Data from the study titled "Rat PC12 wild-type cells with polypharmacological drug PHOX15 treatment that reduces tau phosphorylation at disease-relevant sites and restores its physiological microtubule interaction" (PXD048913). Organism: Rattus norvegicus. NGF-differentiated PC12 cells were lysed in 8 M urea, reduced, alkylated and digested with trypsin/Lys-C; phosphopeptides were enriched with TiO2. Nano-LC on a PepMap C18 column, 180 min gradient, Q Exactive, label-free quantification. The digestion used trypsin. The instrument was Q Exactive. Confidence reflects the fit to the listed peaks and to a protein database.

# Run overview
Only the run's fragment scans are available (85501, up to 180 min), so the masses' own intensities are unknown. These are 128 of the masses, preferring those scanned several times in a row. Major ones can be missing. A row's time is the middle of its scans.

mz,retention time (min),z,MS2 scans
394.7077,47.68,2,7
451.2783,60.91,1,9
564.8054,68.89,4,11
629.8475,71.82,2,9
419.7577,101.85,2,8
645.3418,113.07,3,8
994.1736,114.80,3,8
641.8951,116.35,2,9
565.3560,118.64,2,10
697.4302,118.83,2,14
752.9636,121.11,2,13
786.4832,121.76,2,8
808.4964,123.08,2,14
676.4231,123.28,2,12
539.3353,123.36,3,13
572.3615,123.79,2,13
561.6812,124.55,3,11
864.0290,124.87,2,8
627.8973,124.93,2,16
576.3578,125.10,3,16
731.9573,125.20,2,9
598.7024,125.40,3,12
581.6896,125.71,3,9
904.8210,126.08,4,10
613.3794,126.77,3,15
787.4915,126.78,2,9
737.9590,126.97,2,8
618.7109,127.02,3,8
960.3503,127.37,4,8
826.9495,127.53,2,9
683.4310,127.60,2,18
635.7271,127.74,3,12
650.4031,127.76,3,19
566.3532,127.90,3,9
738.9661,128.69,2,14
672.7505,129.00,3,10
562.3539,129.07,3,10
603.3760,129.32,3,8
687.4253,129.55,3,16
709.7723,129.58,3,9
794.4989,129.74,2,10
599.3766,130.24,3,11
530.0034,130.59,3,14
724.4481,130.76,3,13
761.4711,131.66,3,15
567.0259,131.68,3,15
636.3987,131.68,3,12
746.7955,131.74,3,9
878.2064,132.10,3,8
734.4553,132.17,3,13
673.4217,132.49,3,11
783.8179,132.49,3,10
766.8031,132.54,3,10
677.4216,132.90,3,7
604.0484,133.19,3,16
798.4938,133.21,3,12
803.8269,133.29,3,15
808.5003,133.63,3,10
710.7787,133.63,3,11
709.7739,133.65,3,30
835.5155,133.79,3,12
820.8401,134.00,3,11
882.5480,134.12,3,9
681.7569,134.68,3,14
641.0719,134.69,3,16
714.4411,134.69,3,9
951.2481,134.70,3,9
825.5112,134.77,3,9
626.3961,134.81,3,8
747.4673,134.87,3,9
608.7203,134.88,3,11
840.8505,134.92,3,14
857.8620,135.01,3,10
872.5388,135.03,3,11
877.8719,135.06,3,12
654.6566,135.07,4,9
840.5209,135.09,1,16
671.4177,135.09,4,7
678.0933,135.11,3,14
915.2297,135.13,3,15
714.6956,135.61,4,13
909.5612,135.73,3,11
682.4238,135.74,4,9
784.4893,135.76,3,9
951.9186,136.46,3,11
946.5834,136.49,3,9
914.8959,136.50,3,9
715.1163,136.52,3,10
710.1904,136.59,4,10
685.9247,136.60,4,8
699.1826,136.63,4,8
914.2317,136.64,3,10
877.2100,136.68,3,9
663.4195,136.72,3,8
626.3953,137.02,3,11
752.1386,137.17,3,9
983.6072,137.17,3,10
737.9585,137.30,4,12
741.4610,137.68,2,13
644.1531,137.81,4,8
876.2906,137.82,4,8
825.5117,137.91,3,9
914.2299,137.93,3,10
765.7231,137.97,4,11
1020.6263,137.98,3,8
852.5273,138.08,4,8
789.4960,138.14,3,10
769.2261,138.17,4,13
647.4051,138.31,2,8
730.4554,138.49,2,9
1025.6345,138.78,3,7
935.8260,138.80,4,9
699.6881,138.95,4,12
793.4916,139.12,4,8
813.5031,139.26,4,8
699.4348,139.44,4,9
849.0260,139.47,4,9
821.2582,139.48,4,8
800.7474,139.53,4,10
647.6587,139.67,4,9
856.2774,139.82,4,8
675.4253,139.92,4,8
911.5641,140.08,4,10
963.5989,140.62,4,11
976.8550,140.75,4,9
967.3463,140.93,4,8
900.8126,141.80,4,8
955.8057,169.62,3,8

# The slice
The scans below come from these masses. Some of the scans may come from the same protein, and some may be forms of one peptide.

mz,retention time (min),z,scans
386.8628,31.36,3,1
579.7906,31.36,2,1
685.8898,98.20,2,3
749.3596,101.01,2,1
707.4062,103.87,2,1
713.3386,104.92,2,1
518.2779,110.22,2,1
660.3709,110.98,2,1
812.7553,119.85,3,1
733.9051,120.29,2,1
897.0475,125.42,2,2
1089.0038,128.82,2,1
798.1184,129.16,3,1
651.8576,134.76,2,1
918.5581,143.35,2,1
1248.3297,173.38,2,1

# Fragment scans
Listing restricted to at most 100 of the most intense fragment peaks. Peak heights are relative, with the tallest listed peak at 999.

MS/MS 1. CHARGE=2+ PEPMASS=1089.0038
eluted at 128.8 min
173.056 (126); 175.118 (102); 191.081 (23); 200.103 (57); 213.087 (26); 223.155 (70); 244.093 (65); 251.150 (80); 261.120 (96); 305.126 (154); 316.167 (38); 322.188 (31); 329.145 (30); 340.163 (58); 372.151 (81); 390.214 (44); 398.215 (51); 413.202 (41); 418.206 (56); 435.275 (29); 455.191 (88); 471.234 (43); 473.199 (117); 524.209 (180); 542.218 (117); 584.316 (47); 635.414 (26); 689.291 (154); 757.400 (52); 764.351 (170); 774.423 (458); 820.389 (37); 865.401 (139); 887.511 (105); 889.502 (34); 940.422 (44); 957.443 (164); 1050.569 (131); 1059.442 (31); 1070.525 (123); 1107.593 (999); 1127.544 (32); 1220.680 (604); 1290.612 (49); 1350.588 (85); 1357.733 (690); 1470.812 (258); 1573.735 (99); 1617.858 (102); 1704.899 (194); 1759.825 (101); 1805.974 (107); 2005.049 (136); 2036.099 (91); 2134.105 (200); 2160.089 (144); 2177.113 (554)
Sequence: DPLSPFAVGGEDLDPFGC(+57.02)QR, very likely, 90%
Annotated peaks: 175.118 = y1; 213.087 = b2; 413.202 = b4; 764.351 = y6; 1070.525 = b11; 1350.588 = y12

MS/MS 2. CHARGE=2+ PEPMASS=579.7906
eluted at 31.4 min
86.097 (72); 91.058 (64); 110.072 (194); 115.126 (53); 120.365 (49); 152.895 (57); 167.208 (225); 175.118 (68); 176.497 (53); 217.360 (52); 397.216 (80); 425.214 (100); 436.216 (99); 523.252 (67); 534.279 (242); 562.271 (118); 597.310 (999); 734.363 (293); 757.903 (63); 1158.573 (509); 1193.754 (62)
Sequence: ISSHHPHTSR, near certain, 99%
Annotated peaks: 86.097 = imm(L/I); 110.072 = imm(H); 175.118 = y1; 397.216 = a4; 425.214 = b4; 436.216 = y7(2+); 523.252 = y9(2+); 534.279 = a5; 562.271 = b5; 597.310 = y5; 734.363 = y6; 1158.573 = parent

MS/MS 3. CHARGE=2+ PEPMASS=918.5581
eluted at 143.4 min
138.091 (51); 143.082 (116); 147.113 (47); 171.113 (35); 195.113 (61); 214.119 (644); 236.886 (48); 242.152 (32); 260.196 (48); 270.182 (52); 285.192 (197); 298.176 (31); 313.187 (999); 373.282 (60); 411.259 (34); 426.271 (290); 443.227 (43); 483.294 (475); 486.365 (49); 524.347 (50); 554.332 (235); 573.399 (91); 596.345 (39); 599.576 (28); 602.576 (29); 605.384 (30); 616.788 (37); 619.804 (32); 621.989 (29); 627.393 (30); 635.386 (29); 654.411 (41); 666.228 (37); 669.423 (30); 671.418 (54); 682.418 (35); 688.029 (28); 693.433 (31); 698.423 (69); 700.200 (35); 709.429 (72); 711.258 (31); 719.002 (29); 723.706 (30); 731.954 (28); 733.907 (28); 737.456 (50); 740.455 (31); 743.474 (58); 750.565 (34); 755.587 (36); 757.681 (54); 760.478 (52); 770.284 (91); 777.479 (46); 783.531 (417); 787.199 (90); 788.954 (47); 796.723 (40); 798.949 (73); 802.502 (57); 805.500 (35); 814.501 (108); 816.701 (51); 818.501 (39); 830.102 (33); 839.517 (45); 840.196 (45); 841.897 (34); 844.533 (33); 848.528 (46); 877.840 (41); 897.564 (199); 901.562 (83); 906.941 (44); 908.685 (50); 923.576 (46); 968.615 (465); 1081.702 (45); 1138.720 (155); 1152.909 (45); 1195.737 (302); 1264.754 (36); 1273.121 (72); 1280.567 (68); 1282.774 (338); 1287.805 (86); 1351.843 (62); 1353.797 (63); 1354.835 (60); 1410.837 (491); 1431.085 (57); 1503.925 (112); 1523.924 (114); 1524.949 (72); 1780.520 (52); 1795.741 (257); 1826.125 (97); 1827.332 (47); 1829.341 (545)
Sequence: (+43.01)-VAVLGASGGIGQPLSLLLK, very likely, 90%
Annotated peaks: 143.082 = b1; 147.113 = y1; 171.113 = int. AV; 214.119 = b2; 242.152 = int. LGA; 260.196 = y2; 270.182 = int. VLG; 285.192 = a3; 298.176 = int. PLS; 313.187 = b3; 373.282 = y3; 411.259 = int. PLSL; 426.271 = b4; 483.294 = b5; 486.365 = y4; 524.347 = int. PLSLL; 554.332 = b6; 573.399 = y5; 783.531 = y7; 968.615 = y9; 1081.702 = y10; 1138.720 = y11; 1195.737 = y12; 1264.754 = y13-H2O; 1282.774 = y13; 1353.797 = y14; 1410.837 = y15; 1523.924 = y16

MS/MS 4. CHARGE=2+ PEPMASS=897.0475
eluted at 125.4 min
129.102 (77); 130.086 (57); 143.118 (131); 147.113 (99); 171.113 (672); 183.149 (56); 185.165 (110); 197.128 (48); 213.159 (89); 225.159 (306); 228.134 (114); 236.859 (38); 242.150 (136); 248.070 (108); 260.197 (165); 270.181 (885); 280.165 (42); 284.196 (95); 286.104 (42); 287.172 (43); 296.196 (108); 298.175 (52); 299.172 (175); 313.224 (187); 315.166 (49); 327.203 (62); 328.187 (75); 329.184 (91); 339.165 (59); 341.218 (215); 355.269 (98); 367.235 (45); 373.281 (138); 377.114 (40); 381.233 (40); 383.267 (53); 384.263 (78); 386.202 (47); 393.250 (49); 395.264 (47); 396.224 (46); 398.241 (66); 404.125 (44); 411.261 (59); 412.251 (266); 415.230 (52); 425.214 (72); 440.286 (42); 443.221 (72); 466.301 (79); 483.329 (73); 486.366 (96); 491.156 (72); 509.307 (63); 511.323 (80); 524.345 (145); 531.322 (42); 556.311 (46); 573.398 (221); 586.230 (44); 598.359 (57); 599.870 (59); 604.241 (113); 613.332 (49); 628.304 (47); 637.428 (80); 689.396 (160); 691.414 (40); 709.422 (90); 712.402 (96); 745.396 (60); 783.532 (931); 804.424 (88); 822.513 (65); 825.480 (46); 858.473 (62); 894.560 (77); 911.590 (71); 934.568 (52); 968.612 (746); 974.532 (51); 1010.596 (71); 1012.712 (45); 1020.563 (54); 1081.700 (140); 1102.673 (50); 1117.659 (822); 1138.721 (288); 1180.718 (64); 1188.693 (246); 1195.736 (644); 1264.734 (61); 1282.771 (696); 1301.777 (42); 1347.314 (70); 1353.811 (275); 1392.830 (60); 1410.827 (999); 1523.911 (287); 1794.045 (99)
Compared with scan 3, this peptide measures about 43.02 Da lighter. The peaks in common include that scan's y9, y10, y11, y12, y13, y14, y15 and y16. Moved by the same mass: that scan's b6 to 511.323.
Sequence: VAVLGASGGIGQPLSLLLK, near certain, 99%
Annotated peaks: 129.102 = y1-H2O; 130.086 = y1-NH3; 143.118 = a2; 147.113 = y1; 171.113 = b2; 185.165 = int. VL-CO; 213.159 = int. VL; 228.134 = int. GGI; 242.150 = int. LGA; 260.197 = y2; 270.181 = b3; 280.165 = int. PLS-H2O; 284.196 = int. AVL; 298.175 = int. PLS; 299.172 = int. IGQ; 315.166 = int. SGGI; 329.184 = int. LGAS; 341.218 = int. AVLG; 355.269 = y3-H2O; 373.281 = y3; 383.267 = b4; 396.224 = int. IGQP; 411.261 = int. PLSL; 440.286 = b5; 483.329 = a6; 486.366 = y4; 511.323 = b6; 524.345 = int. PLSLL; 573.398 = y5; 598.359 = b7; 637.428 = int. PLSLLL; 712.402 = b9; 783.532 = y7; 825.480 = b10; 894.560 = y8-NH3; 911.590 = y8; 968.612 = y9; 1081.700 = y10; 1138.721 = y11; 1195.736 = y12; 1282.771 = y13; 1353.811 = y14; 1392.830 = y15-H2O; 1410.827 = y15; 1523.911 = y16
Apparently also in the isolation window: SC(+57.02)ENLAPFSTALQLLK, charge 2, m/z 896.47; its peaks: 248.070 = b2; 377.114 = b3; 491.156 = b4; 604.241 = b5; 1117.659 = y10; 1188.693 = y11; 1301.777 = y12

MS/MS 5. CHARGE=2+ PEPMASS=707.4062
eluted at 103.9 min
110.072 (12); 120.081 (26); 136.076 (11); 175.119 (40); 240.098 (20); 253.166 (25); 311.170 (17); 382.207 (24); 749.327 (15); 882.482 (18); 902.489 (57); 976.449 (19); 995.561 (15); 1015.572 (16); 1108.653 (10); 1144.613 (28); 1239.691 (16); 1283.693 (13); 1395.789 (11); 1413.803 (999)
Sequence: LRELPSWILMR, near certain, 99%
Annotated peaks: 175.119 = y1; 253.166 = b2-NH3; 382.207 = b3-NH3; 882.482 = b7; 902.489 = y7; 995.561 = b8; 1015.572 = y8; 1108.653 = b9; 1144.613 = y9; 1239.691 = b10; 1283.693 = y10-NH3; 1413.803 = parent

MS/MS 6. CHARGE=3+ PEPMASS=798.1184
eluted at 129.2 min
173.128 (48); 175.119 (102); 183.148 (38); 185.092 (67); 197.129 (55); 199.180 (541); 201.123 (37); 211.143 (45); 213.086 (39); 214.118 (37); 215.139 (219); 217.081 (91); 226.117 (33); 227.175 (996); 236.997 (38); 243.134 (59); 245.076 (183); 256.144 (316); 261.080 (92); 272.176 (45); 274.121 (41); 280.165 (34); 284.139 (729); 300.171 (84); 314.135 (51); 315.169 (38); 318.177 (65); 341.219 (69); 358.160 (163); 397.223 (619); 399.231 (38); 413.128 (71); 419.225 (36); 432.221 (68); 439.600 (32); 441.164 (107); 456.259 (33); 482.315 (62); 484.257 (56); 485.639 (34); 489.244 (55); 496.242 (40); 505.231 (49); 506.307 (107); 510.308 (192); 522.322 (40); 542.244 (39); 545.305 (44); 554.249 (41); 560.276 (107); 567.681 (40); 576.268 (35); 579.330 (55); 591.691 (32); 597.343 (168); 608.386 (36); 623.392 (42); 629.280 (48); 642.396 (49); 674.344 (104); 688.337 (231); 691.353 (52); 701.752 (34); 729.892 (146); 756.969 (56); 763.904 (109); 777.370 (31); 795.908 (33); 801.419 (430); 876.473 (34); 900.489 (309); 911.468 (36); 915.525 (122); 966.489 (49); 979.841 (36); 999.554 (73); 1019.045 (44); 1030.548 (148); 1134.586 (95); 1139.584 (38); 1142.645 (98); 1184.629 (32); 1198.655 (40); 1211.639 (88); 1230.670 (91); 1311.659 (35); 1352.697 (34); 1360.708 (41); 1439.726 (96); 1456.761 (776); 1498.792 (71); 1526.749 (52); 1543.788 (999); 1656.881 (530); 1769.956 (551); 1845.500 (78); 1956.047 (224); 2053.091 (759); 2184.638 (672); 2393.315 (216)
Sequence: ILIPWLLSPESLDIKEINGNK, near certain, 99%
Annotated peaks: 173.128 = int. LS-CO; 183.148 = int. IP-CO; 185.092 = int. SP; 199.180 = a2; 201.123 = int. LS; 211.143 = int. IP; 215.139 = int. EI-CO; 217.081 = int. ES; 227.175 = b2; 243.134 = int. EI; 256.144 = int. PW-CO; 272.176 = int. WL-CO; 284.139 = int. PW; 300.171 = int. WL; 314.135 = int. SPE; 318.177 = y3; 397.223 = int. IPW; 432.221 = y4; 510.308 = int. LIPW; 542.244 = int. PESLD; 545.305 = y5; 597.343 = int. PWLLS; 623.392 = b5; 674.344 = y6; 876.473 = y16-H2O(2+); 915.525 = y8; 1030.548 = y9; 1230.670 = y11; 1439.726 = y13-NH3; 1456.761 = y13; 1543.788 = y14; 1656.881 = y15; 1769.956 = y16; 1956.047 = y17; 2053.091 = y18

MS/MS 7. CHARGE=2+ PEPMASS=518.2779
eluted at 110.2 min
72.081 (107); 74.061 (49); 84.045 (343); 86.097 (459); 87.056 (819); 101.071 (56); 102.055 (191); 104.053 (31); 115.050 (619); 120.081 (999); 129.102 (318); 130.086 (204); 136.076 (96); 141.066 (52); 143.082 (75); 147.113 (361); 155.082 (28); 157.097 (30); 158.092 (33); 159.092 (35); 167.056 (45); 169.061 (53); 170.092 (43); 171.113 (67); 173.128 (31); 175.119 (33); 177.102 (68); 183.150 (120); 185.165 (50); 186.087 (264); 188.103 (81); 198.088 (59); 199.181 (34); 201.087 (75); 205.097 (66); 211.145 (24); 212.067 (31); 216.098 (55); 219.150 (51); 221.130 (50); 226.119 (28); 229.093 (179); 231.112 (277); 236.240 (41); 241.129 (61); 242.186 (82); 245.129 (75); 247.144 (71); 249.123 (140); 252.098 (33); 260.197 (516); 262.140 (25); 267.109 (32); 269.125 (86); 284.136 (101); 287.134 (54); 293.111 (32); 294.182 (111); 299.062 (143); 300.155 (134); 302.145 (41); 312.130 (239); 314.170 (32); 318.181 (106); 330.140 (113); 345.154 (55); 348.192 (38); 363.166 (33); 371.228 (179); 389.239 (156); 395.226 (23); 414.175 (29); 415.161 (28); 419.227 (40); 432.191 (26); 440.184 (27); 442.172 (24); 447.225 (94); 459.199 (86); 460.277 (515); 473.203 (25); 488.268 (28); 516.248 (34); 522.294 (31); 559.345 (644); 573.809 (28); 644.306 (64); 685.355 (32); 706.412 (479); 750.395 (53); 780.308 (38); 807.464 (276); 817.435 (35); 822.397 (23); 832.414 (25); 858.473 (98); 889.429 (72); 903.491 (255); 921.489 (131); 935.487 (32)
Sequence: (+43.01)-ANTFVAELK, very likely, 90%
Annotated peaks: 72.081 = imm(V); 74.061 = imm(T); 84.045 = imm(E-H2O); 86.097 = imm(L/I); 87.056 = a1; 102.055 = imm(E); 115.050 = b1; 120.081 = imm(F); 129.102 = y1-H2O; 130.086 = y1-NH3; 147.113 = y1; 171.113 = int. VA; 188.103 = int. NT-CO; 198.088 = int. NT-H2O; 201.087 = int. AE; 212.067 = b2-NH3; 216.098 = int. NT; 219.150 = int. FV-CO; 221.130 = int. TF-CO; 229.093 = b2; 231.112 = int. TF-H2O; 242.186 = y2-H2O; 247.144 = int. FV; 249.123 = int. TF; 260.197 = y2; 300.155 = int. VAE; 302.145 = a3; 312.130 = b3-H2O; 314.170 = int. AEL; 318.181 = int. FVA; 330.140 = b3; 345.154 = int. NTF-H2O; 348.192 = int. TFV; 363.166 = int. NTF; 371.228 = y3-H2O; 389.239 = y3; 395.226 = y7-H2O(2+); 419.227 = int. TFVA; 447.225 = int. FVAE; 459.199 = b4-H2O; 460.277 = y4; 559.345 = y5; 706.412 = y6; 807.464 = y7; 903.491 = y8-H2O

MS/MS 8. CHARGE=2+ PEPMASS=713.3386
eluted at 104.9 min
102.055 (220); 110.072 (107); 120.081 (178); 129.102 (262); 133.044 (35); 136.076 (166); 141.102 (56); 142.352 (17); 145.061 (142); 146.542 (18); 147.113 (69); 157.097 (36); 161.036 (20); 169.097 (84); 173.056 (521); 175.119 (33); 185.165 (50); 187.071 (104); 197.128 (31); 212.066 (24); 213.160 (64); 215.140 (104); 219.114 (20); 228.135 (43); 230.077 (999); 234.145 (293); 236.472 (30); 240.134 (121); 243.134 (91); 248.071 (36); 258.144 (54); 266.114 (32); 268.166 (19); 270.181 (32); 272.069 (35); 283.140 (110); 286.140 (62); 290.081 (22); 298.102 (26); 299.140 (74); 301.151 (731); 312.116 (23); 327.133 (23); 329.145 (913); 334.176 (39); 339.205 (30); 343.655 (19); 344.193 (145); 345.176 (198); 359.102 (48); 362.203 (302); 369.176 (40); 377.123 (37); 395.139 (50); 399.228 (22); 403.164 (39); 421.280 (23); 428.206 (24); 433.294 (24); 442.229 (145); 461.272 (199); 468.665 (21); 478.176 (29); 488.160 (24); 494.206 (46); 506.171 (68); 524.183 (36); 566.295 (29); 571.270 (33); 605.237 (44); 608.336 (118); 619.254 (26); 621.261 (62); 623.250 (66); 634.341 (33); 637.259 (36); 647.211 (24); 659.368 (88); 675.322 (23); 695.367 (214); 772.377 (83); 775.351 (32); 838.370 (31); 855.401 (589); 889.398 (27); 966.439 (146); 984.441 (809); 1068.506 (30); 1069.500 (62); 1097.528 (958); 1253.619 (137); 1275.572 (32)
Sequence: (+43.01)-EGVIEC(+57.02)SFVQSK, very likely, 90%
Annotated peaks: 102.055 = imm(E); 120.081 = imm(F); 129.102 = y1-H2O; 133.044 = imm(C(cam)); 145.061 = a1; 147.113 = y1; 157.097 = int. GV; 173.056 = b1; 185.165 = int. VI-CO; 212.066 = b2-H2O; 213.160 = int. VI; 215.140 = int. IE-CO; 228.135 = int. VQ; 230.077 = b2; 234.145 = y2; 243.134 = int. IE; 248.071 = int. C(+57.02)S; 270.181 = int. GVI; 272.069 = int. EC(+57.02)-H2O; 290.081 = int. EC(+57.02); 301.151 = a3; 329.145 = b3; 334.176 = int. SFV; 344.193 = y3-H2O; 345.176 = y3-NH3; 362.203 = y3; 395.139 = int. C(+57.02)SF; 403.164 = int. IEC(+57.02); 428.206 = y7(2+); 442.229 = b4; 461.272 = y4; 494.206 = int. C(+57.02)SFV; 524.183 = int. EC(+57.02)SF; 571.270 = b5; 608.336 = y5; 695.367 = y6; 838.370 = y7-NH3; 855.401 = y7; 966.439 = y8-H2O; 984.441 = y8; 1097.528 = y9; 1253.619 = y11

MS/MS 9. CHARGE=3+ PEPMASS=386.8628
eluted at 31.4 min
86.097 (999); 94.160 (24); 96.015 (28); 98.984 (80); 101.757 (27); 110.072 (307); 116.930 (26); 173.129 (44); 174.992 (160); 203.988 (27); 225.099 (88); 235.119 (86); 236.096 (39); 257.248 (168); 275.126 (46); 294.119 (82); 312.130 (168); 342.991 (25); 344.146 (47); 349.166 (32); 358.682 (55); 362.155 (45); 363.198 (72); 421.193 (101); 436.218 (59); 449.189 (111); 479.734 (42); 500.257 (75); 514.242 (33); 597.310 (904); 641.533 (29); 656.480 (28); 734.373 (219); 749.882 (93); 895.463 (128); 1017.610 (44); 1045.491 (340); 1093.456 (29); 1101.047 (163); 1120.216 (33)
Same neutral mass as scan 2, in a different charge state and at about the same time. Shared peaks include scan 2's y5, y6 and y7(2+).
Sequence: ISSHHPHTSR, near certain, 99%
Annotated peaks: 86.097 = imm(L/I); 110.072 = imm(H); 173.129 = a2; 225.099 = int. SH; 235.119 = int. HP; 275.126 = int. HH; 294.119 = int. SSH-H2O; 312.130 = int. SSH; 344.146 = int. SHH-H2O; 349.166 = y9(3+); 358.682 = y6-H2O(2+); 362.155 = int. SHH; 363.198 = y3; 436.218 = y7(2+); 449.189 = int. SSHH; 479.734 = y8(2+); 500.257 = y4; 514.242 = y9-H2O(2+); 597.310 = y5; 734.373 = y6; 1045.491 = y9

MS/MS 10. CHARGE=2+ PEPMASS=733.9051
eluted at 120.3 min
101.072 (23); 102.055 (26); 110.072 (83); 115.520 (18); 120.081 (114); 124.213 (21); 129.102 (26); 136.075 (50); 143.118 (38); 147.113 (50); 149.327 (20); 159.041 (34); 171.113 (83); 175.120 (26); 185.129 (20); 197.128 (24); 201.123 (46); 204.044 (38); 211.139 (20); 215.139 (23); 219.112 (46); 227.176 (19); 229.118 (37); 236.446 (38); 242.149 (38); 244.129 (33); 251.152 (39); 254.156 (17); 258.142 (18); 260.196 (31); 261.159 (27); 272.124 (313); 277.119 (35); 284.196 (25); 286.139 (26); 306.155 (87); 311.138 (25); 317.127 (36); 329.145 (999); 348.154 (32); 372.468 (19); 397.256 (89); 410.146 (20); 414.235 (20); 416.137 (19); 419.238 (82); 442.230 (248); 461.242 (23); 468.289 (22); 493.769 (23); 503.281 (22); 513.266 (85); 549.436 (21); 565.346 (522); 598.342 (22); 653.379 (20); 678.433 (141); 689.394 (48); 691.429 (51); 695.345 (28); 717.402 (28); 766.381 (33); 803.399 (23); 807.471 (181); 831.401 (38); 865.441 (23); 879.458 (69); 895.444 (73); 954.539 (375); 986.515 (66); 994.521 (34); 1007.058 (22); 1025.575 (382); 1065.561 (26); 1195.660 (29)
Sequence: (+43.01)-DLGLAFEIPAHIK, very likely, 85%
Annotated peaks: 102.055 = imm(E); 110.072 = imm(H); 120.081 = imm(F); 129.102 = y1-H2O; 143.118 = int. LG-CO; 147.113 = y1; 159.041 = b1; 171.113 = int. LG; 185.129 = int. LA; 219.112 = int. AF; 242.149 = int. GLA; 244.129 = a2; 251.152 = int. HI; 260.196 = y2; 272.124 = b2; 277.119 = int. FE; 284.196 = int. LGL; 306.155 = int. PAH; 311.138 = b3-H2O; 329.145 = b3; 348.154 = int. AFE; 397.256 = y3; 414.235 = a4; 419.238 = int. IPAH; 442.230 = b4; 461.242 = int. LAFE; 468.289 = y4; 513.266 = b5; 565.346 = y5; 598.342 = y11(2+); 678.433 = y6; 807.471 = y7; 954.539 = y8; 1025.575 = y9

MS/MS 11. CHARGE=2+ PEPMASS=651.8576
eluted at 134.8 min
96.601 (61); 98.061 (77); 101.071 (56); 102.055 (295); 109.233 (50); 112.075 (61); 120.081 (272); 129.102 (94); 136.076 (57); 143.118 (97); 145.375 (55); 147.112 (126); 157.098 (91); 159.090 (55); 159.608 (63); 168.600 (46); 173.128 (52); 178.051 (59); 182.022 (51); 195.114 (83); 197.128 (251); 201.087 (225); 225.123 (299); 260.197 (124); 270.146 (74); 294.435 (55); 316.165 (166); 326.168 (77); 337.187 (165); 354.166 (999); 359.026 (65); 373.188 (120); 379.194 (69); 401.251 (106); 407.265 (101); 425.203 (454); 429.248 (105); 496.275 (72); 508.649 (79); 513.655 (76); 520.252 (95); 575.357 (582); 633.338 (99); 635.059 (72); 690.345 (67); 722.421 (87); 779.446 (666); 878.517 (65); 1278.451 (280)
Sequence: (-17.03)-QIEAVGFPAFIK, near certain, 99%
Annotated peaks: 101.071 = imm(Q); 102.055 = imm(E); 120.081 = imm(F); 129.102 = y1-H2O; 147.112 = y1; 157.098 = int. VG; 197.128 = a2; 201.087 = int. EA; 225.123 = b2; 260.197 = y2; 316.165 = int. FPA; 326.168 = a3; 354.166 = b3; 373.188 = int. GFPA; 407.265 = y3; 425.203 = b4; 429.248 = int. PAFI; 575.357 = y5; 722.421 = y6; 779.446 = y7; 878.517 = y8

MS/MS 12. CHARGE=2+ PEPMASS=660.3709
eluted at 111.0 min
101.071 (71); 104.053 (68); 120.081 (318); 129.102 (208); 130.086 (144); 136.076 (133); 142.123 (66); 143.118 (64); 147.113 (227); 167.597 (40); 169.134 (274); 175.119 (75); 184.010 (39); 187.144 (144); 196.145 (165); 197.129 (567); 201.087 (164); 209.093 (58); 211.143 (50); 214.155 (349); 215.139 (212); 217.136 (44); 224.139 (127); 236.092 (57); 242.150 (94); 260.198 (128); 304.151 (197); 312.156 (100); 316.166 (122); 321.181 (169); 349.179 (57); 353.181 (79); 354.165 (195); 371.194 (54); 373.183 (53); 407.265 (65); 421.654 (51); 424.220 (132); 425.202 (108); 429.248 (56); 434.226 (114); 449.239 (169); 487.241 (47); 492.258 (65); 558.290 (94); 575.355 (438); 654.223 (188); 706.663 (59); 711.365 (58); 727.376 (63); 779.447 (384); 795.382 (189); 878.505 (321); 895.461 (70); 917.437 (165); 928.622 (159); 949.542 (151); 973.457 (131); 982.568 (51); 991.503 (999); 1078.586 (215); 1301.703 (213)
Relative to scan 11, this peptide measures about 17.03 Da heavier. The peaks in common include that scan's y1, y2, y3, y5, y7 and y8. Moved by the same mass: scan 11's b2 to 242.150, b3 to 371.194.
Sequence: QIEAVGFPAFIK, near certain, 99%
Annotated peaks: 101.071 = a1; 120.081 = imm(F); 129.102 = y1-H2O; 130.086 = y1-NH3; 147.113 = y1; 214.155 = a2; 224.139 = b2-H2O; 242.150 = b2; 260.198 = y2; 316.166 = int. FPA; 353.181 = b3-H2O; 354.165 = b3-NH3; 371.194 = b3; 407.265 = y3; 424.220 = b4-H2O; 425.202 = b4-NH3; 429.248 = int. PAFI; 575.355 = y5; 727.376 = b7-H2O; 779.447 = y7; 878.505 = y8; 895.461 = b9-H2O; 949.542 = y9; 1078.586 = y10

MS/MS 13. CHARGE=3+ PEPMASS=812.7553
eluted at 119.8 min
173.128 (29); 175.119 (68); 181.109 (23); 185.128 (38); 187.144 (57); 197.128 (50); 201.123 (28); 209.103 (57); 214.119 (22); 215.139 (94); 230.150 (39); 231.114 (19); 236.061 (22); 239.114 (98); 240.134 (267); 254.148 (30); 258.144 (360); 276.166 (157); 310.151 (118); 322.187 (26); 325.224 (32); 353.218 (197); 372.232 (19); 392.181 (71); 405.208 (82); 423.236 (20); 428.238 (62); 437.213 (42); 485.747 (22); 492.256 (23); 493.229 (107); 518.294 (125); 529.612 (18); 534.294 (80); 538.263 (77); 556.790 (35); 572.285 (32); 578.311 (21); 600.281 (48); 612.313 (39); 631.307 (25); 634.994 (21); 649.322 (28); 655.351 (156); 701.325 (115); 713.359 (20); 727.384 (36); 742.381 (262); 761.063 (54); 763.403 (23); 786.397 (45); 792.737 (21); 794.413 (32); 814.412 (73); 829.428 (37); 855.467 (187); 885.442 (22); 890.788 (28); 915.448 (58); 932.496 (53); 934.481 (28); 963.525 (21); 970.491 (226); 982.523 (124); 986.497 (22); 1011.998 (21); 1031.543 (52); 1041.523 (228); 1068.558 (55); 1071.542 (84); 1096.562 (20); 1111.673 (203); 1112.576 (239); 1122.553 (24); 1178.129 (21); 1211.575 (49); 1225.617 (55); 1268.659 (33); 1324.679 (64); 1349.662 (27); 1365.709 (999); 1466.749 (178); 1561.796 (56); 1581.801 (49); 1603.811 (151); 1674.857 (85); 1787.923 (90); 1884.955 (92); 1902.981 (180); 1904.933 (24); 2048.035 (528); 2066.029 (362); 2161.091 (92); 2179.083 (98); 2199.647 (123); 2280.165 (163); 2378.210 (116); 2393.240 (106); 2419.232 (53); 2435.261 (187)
Sequence: (+43.01)-LTLYDIAHTPGVAADLSHIETR, very likely, 85%
Annotated peaks: 173.128 = int. LS-CO; 175.119 = y1; 181.109 = int. AH-CO; 185.128 = int. IA; 187.144 = int. TL-CO; 197.128 = int. TL-H2O; 201.123 = int. LS; 209.103 = int. AH; 215.139 = int. TL; 230.150 = a2; 239.114 = int. HT; 240.134 = b2-H2O; 254.148 = int. PGV; 258.144 = b2; 276.166 = y2; 310.151 = int. AHT; 322.187 = int. IAH; 353.218 = b3-H2O; 392.181 = int. LYD; 405.208 = y3; 423.236 = int. IAHT; 428.238 = y7(2+); 437.213 = int. DIAH; 485.747 = b8(2+); 493.229 = int. TLYD; 518.294 = y4; 534.294 = b4; 556.790 = y10(2+); 631.307 = b5-H2O; 649.322 = b5; 655.351 = y5; 742.381 = y6; 829.428 = y16-NH3(2+); 855.467 = y7; 970.491 = b8; 1041.523 = y9; 1071.542 = b9; 1112.576 = y10; 1122.553 = b21-H2O(2+); 1225.617 = b11; 1268.659 = y12; 1324.679 = b12; 1365.709 = y13; 1466.749 = b14; 1581.801 = b15; 1603.811 = y15; 1674.857 = y16; 1787.923 = y17; 1884.955 = y18-H2O; 1902.981 = y18; 2048.035 = y19-H2O; 2066.029 = y19; 2161.091 = b20; 2179.083 = y20; 2280.165 = y21

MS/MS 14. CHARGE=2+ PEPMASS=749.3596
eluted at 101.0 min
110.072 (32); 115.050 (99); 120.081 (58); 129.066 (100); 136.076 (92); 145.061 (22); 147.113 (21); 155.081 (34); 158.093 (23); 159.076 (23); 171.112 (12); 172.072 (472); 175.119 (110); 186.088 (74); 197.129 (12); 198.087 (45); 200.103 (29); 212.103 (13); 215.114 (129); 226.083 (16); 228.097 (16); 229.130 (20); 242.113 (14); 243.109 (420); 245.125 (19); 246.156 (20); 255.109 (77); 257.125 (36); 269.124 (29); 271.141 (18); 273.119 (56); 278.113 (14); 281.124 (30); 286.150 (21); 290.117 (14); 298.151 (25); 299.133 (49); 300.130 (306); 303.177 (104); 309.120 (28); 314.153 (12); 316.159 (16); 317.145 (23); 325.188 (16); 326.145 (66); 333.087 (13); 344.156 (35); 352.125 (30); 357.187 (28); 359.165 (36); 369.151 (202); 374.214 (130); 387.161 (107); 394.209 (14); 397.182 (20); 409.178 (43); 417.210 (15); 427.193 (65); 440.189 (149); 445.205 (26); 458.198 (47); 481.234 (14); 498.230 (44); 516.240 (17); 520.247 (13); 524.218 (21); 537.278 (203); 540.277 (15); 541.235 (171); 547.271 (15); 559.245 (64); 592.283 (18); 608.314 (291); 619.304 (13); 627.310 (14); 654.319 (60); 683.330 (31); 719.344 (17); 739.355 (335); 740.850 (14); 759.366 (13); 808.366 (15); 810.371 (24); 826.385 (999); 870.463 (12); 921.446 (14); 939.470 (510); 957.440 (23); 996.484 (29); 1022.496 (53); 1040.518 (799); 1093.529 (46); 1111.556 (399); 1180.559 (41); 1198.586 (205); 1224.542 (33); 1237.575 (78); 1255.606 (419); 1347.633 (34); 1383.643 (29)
Sequence: (+43.01)-AGAGSATLSMAYAGAR, very likely, 90%
Annotated peaks: 115.050 = b1; 129.066 = int. GA; 136.076 = imm(Y); 145.061 = int. GS; 158.093 = y1-NH3; 159.076 = int. SA; 172.072 = b2; 175.119 = y1; 186.088 = int. GAG; 200.103 = int. AGA; 215.114 = a3; 229.130 = y2-NH3; 243.109 = b3; 246.156 = y2; 273.119 = int. GAGS; 286.150 = y3-NH3; 290.117 = int. SMA; 300.130 = b4; 303.177 = y3; 317.145 = int. GSAT; 357.187 = y4-NH3; 359.165 = a5; 369.151 = b5-H2O; 374.214 = y4; 387.161 = b5; 440.189 = b6-H2O; 458.198 = b6; 520.247 = y5-NH3; 537.278 = y5; 541.235 = b7-H2O; 547.271 = y11-H2O(2+); 559.245 = b7; 608.314 = y6; 619.304 = y13-H2O(2+); 654.319 = b8-H2O; 683.330 = y15-H2O(2+); 739.355 = y7; 740.850 = parent-NH3(2+); 759.366 = b9; 826.385 = y8; 939.470 = y9; 1040.518 = y10; 1111.556 = y11; 1198.586 = y12; 1255.606 = y13

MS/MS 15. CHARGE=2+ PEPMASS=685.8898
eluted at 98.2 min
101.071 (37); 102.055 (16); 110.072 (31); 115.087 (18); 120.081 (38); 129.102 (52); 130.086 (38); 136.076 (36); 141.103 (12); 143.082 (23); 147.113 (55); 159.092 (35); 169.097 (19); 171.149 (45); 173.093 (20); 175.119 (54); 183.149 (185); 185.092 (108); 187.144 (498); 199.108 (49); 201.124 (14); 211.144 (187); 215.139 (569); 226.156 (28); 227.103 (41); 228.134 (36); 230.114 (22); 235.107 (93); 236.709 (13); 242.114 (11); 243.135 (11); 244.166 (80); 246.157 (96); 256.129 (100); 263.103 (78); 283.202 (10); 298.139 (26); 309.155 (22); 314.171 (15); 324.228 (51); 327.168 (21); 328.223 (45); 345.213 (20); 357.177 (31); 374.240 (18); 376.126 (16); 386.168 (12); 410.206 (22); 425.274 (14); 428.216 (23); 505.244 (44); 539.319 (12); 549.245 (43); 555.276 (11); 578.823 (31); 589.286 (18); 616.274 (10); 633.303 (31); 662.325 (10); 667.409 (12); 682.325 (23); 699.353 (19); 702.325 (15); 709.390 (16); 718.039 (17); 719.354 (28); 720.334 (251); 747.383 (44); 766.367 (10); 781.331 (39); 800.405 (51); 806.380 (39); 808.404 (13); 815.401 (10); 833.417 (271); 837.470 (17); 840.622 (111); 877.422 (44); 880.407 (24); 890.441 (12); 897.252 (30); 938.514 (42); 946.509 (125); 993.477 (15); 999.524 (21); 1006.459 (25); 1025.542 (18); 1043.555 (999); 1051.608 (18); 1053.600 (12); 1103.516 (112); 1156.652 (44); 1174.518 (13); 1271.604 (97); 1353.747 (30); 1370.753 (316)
Sequence: TIIPLISQC(+57.02)TPK, near certain, 99%
Annotated peaks: 101.071 = imm(Q); 129.102 = y1-H2O; 130.086 = y1-NH3; 147.113 = y1; 183.149 = int. IP-CO; 187.144 = a2; 199.108 = int. TP; 201.124 = int. IS; 211.144 = int. IP; 215.139 = b2; 226.156 = y2-H2O; 244.166 = y2; 324.228 = int. IIP; 328.223 = b3; 345.213 = y3; 376.126 = int. SQC(+57.02); 425.274 = b4; 505.244 = y4; 539.319 = int. PLISQ; 578.823 = y10(2+); 616.274 = y5-NH3; 633.303 = y5; 699.353 = int. PLISQC(+57.02); 702.325 = y6-H2O; 720.334 = y6; 815.401 = y7-H2O; 833.417 = y7; 946.509 = y8; 1025.542 = y9-H2O; 1043.555 = y9

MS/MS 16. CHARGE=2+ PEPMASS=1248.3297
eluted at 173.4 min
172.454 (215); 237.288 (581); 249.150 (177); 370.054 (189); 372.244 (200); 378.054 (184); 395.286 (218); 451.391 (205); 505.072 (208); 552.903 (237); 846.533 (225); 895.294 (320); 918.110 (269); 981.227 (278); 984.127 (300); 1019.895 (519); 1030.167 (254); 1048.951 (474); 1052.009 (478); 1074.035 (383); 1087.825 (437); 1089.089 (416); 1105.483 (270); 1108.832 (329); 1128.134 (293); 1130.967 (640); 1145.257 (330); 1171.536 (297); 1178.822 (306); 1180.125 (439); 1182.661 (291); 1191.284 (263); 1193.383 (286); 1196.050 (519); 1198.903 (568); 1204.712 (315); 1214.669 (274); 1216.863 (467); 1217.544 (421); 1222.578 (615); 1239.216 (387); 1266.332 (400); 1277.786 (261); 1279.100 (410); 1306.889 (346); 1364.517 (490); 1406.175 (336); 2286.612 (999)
Sequence: not identified

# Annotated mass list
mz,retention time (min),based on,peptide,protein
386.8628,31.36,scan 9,ISSHHPHTSR,Psmf1
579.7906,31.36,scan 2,ISSHHPHTSR,Psmf1
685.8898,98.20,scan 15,TIIPLISQC(+57.02)TPK,Mdh2
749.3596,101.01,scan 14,(+43.01)-AGAGSATLSMAYAGAR,Mdh2
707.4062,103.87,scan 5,LRELPSWILMR,Atp5mf
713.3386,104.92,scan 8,(+43.01)-EGVIEC(+57.02)SFVQSK,Mdh2
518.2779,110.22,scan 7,(+43.01)-ANTFVAELK,Mdh2
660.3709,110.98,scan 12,QIEAVGFPAFIK,Atp7a
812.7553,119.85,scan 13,(+43.01)-LTLYDIAHTPGVAADLSHIETR,Mdh2
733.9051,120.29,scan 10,(+43.01)-DLGLAFEIPAHIK,Ddx1
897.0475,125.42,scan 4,VAVLGASGGIGQPLSLLLK,Mdh2
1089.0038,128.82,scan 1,DPLSPFAVGGEDLDPFGC(+57.02)QR,Psmf1
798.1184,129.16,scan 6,ILIPWLLSPESLDIKEINGNK,Atl1
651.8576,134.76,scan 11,(-17.03)-QIEAVGFPAFIK,Atp7a
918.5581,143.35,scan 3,(+43.01)-VAVLGASGGIGQPLSLLLK,Mdh2
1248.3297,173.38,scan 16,unknown,-

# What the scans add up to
- Scans 1, 2 and 9: 2 peptides of Proteasome inhibitor PI31 subunit (Psmf1, Q5XIU5). These scans cover residues 171-180 and 186-205 of its 271 residues.
- Scans 3, 4, 7, 8, 13, 14 and 15: 6 peptides of Malate dehydrogenase, mitochondrial (Mdh2, P04636). These scans cover residues 27-45, 53-74, 177-185, 204-215, 242-257 and 270-281 of its 338 residues.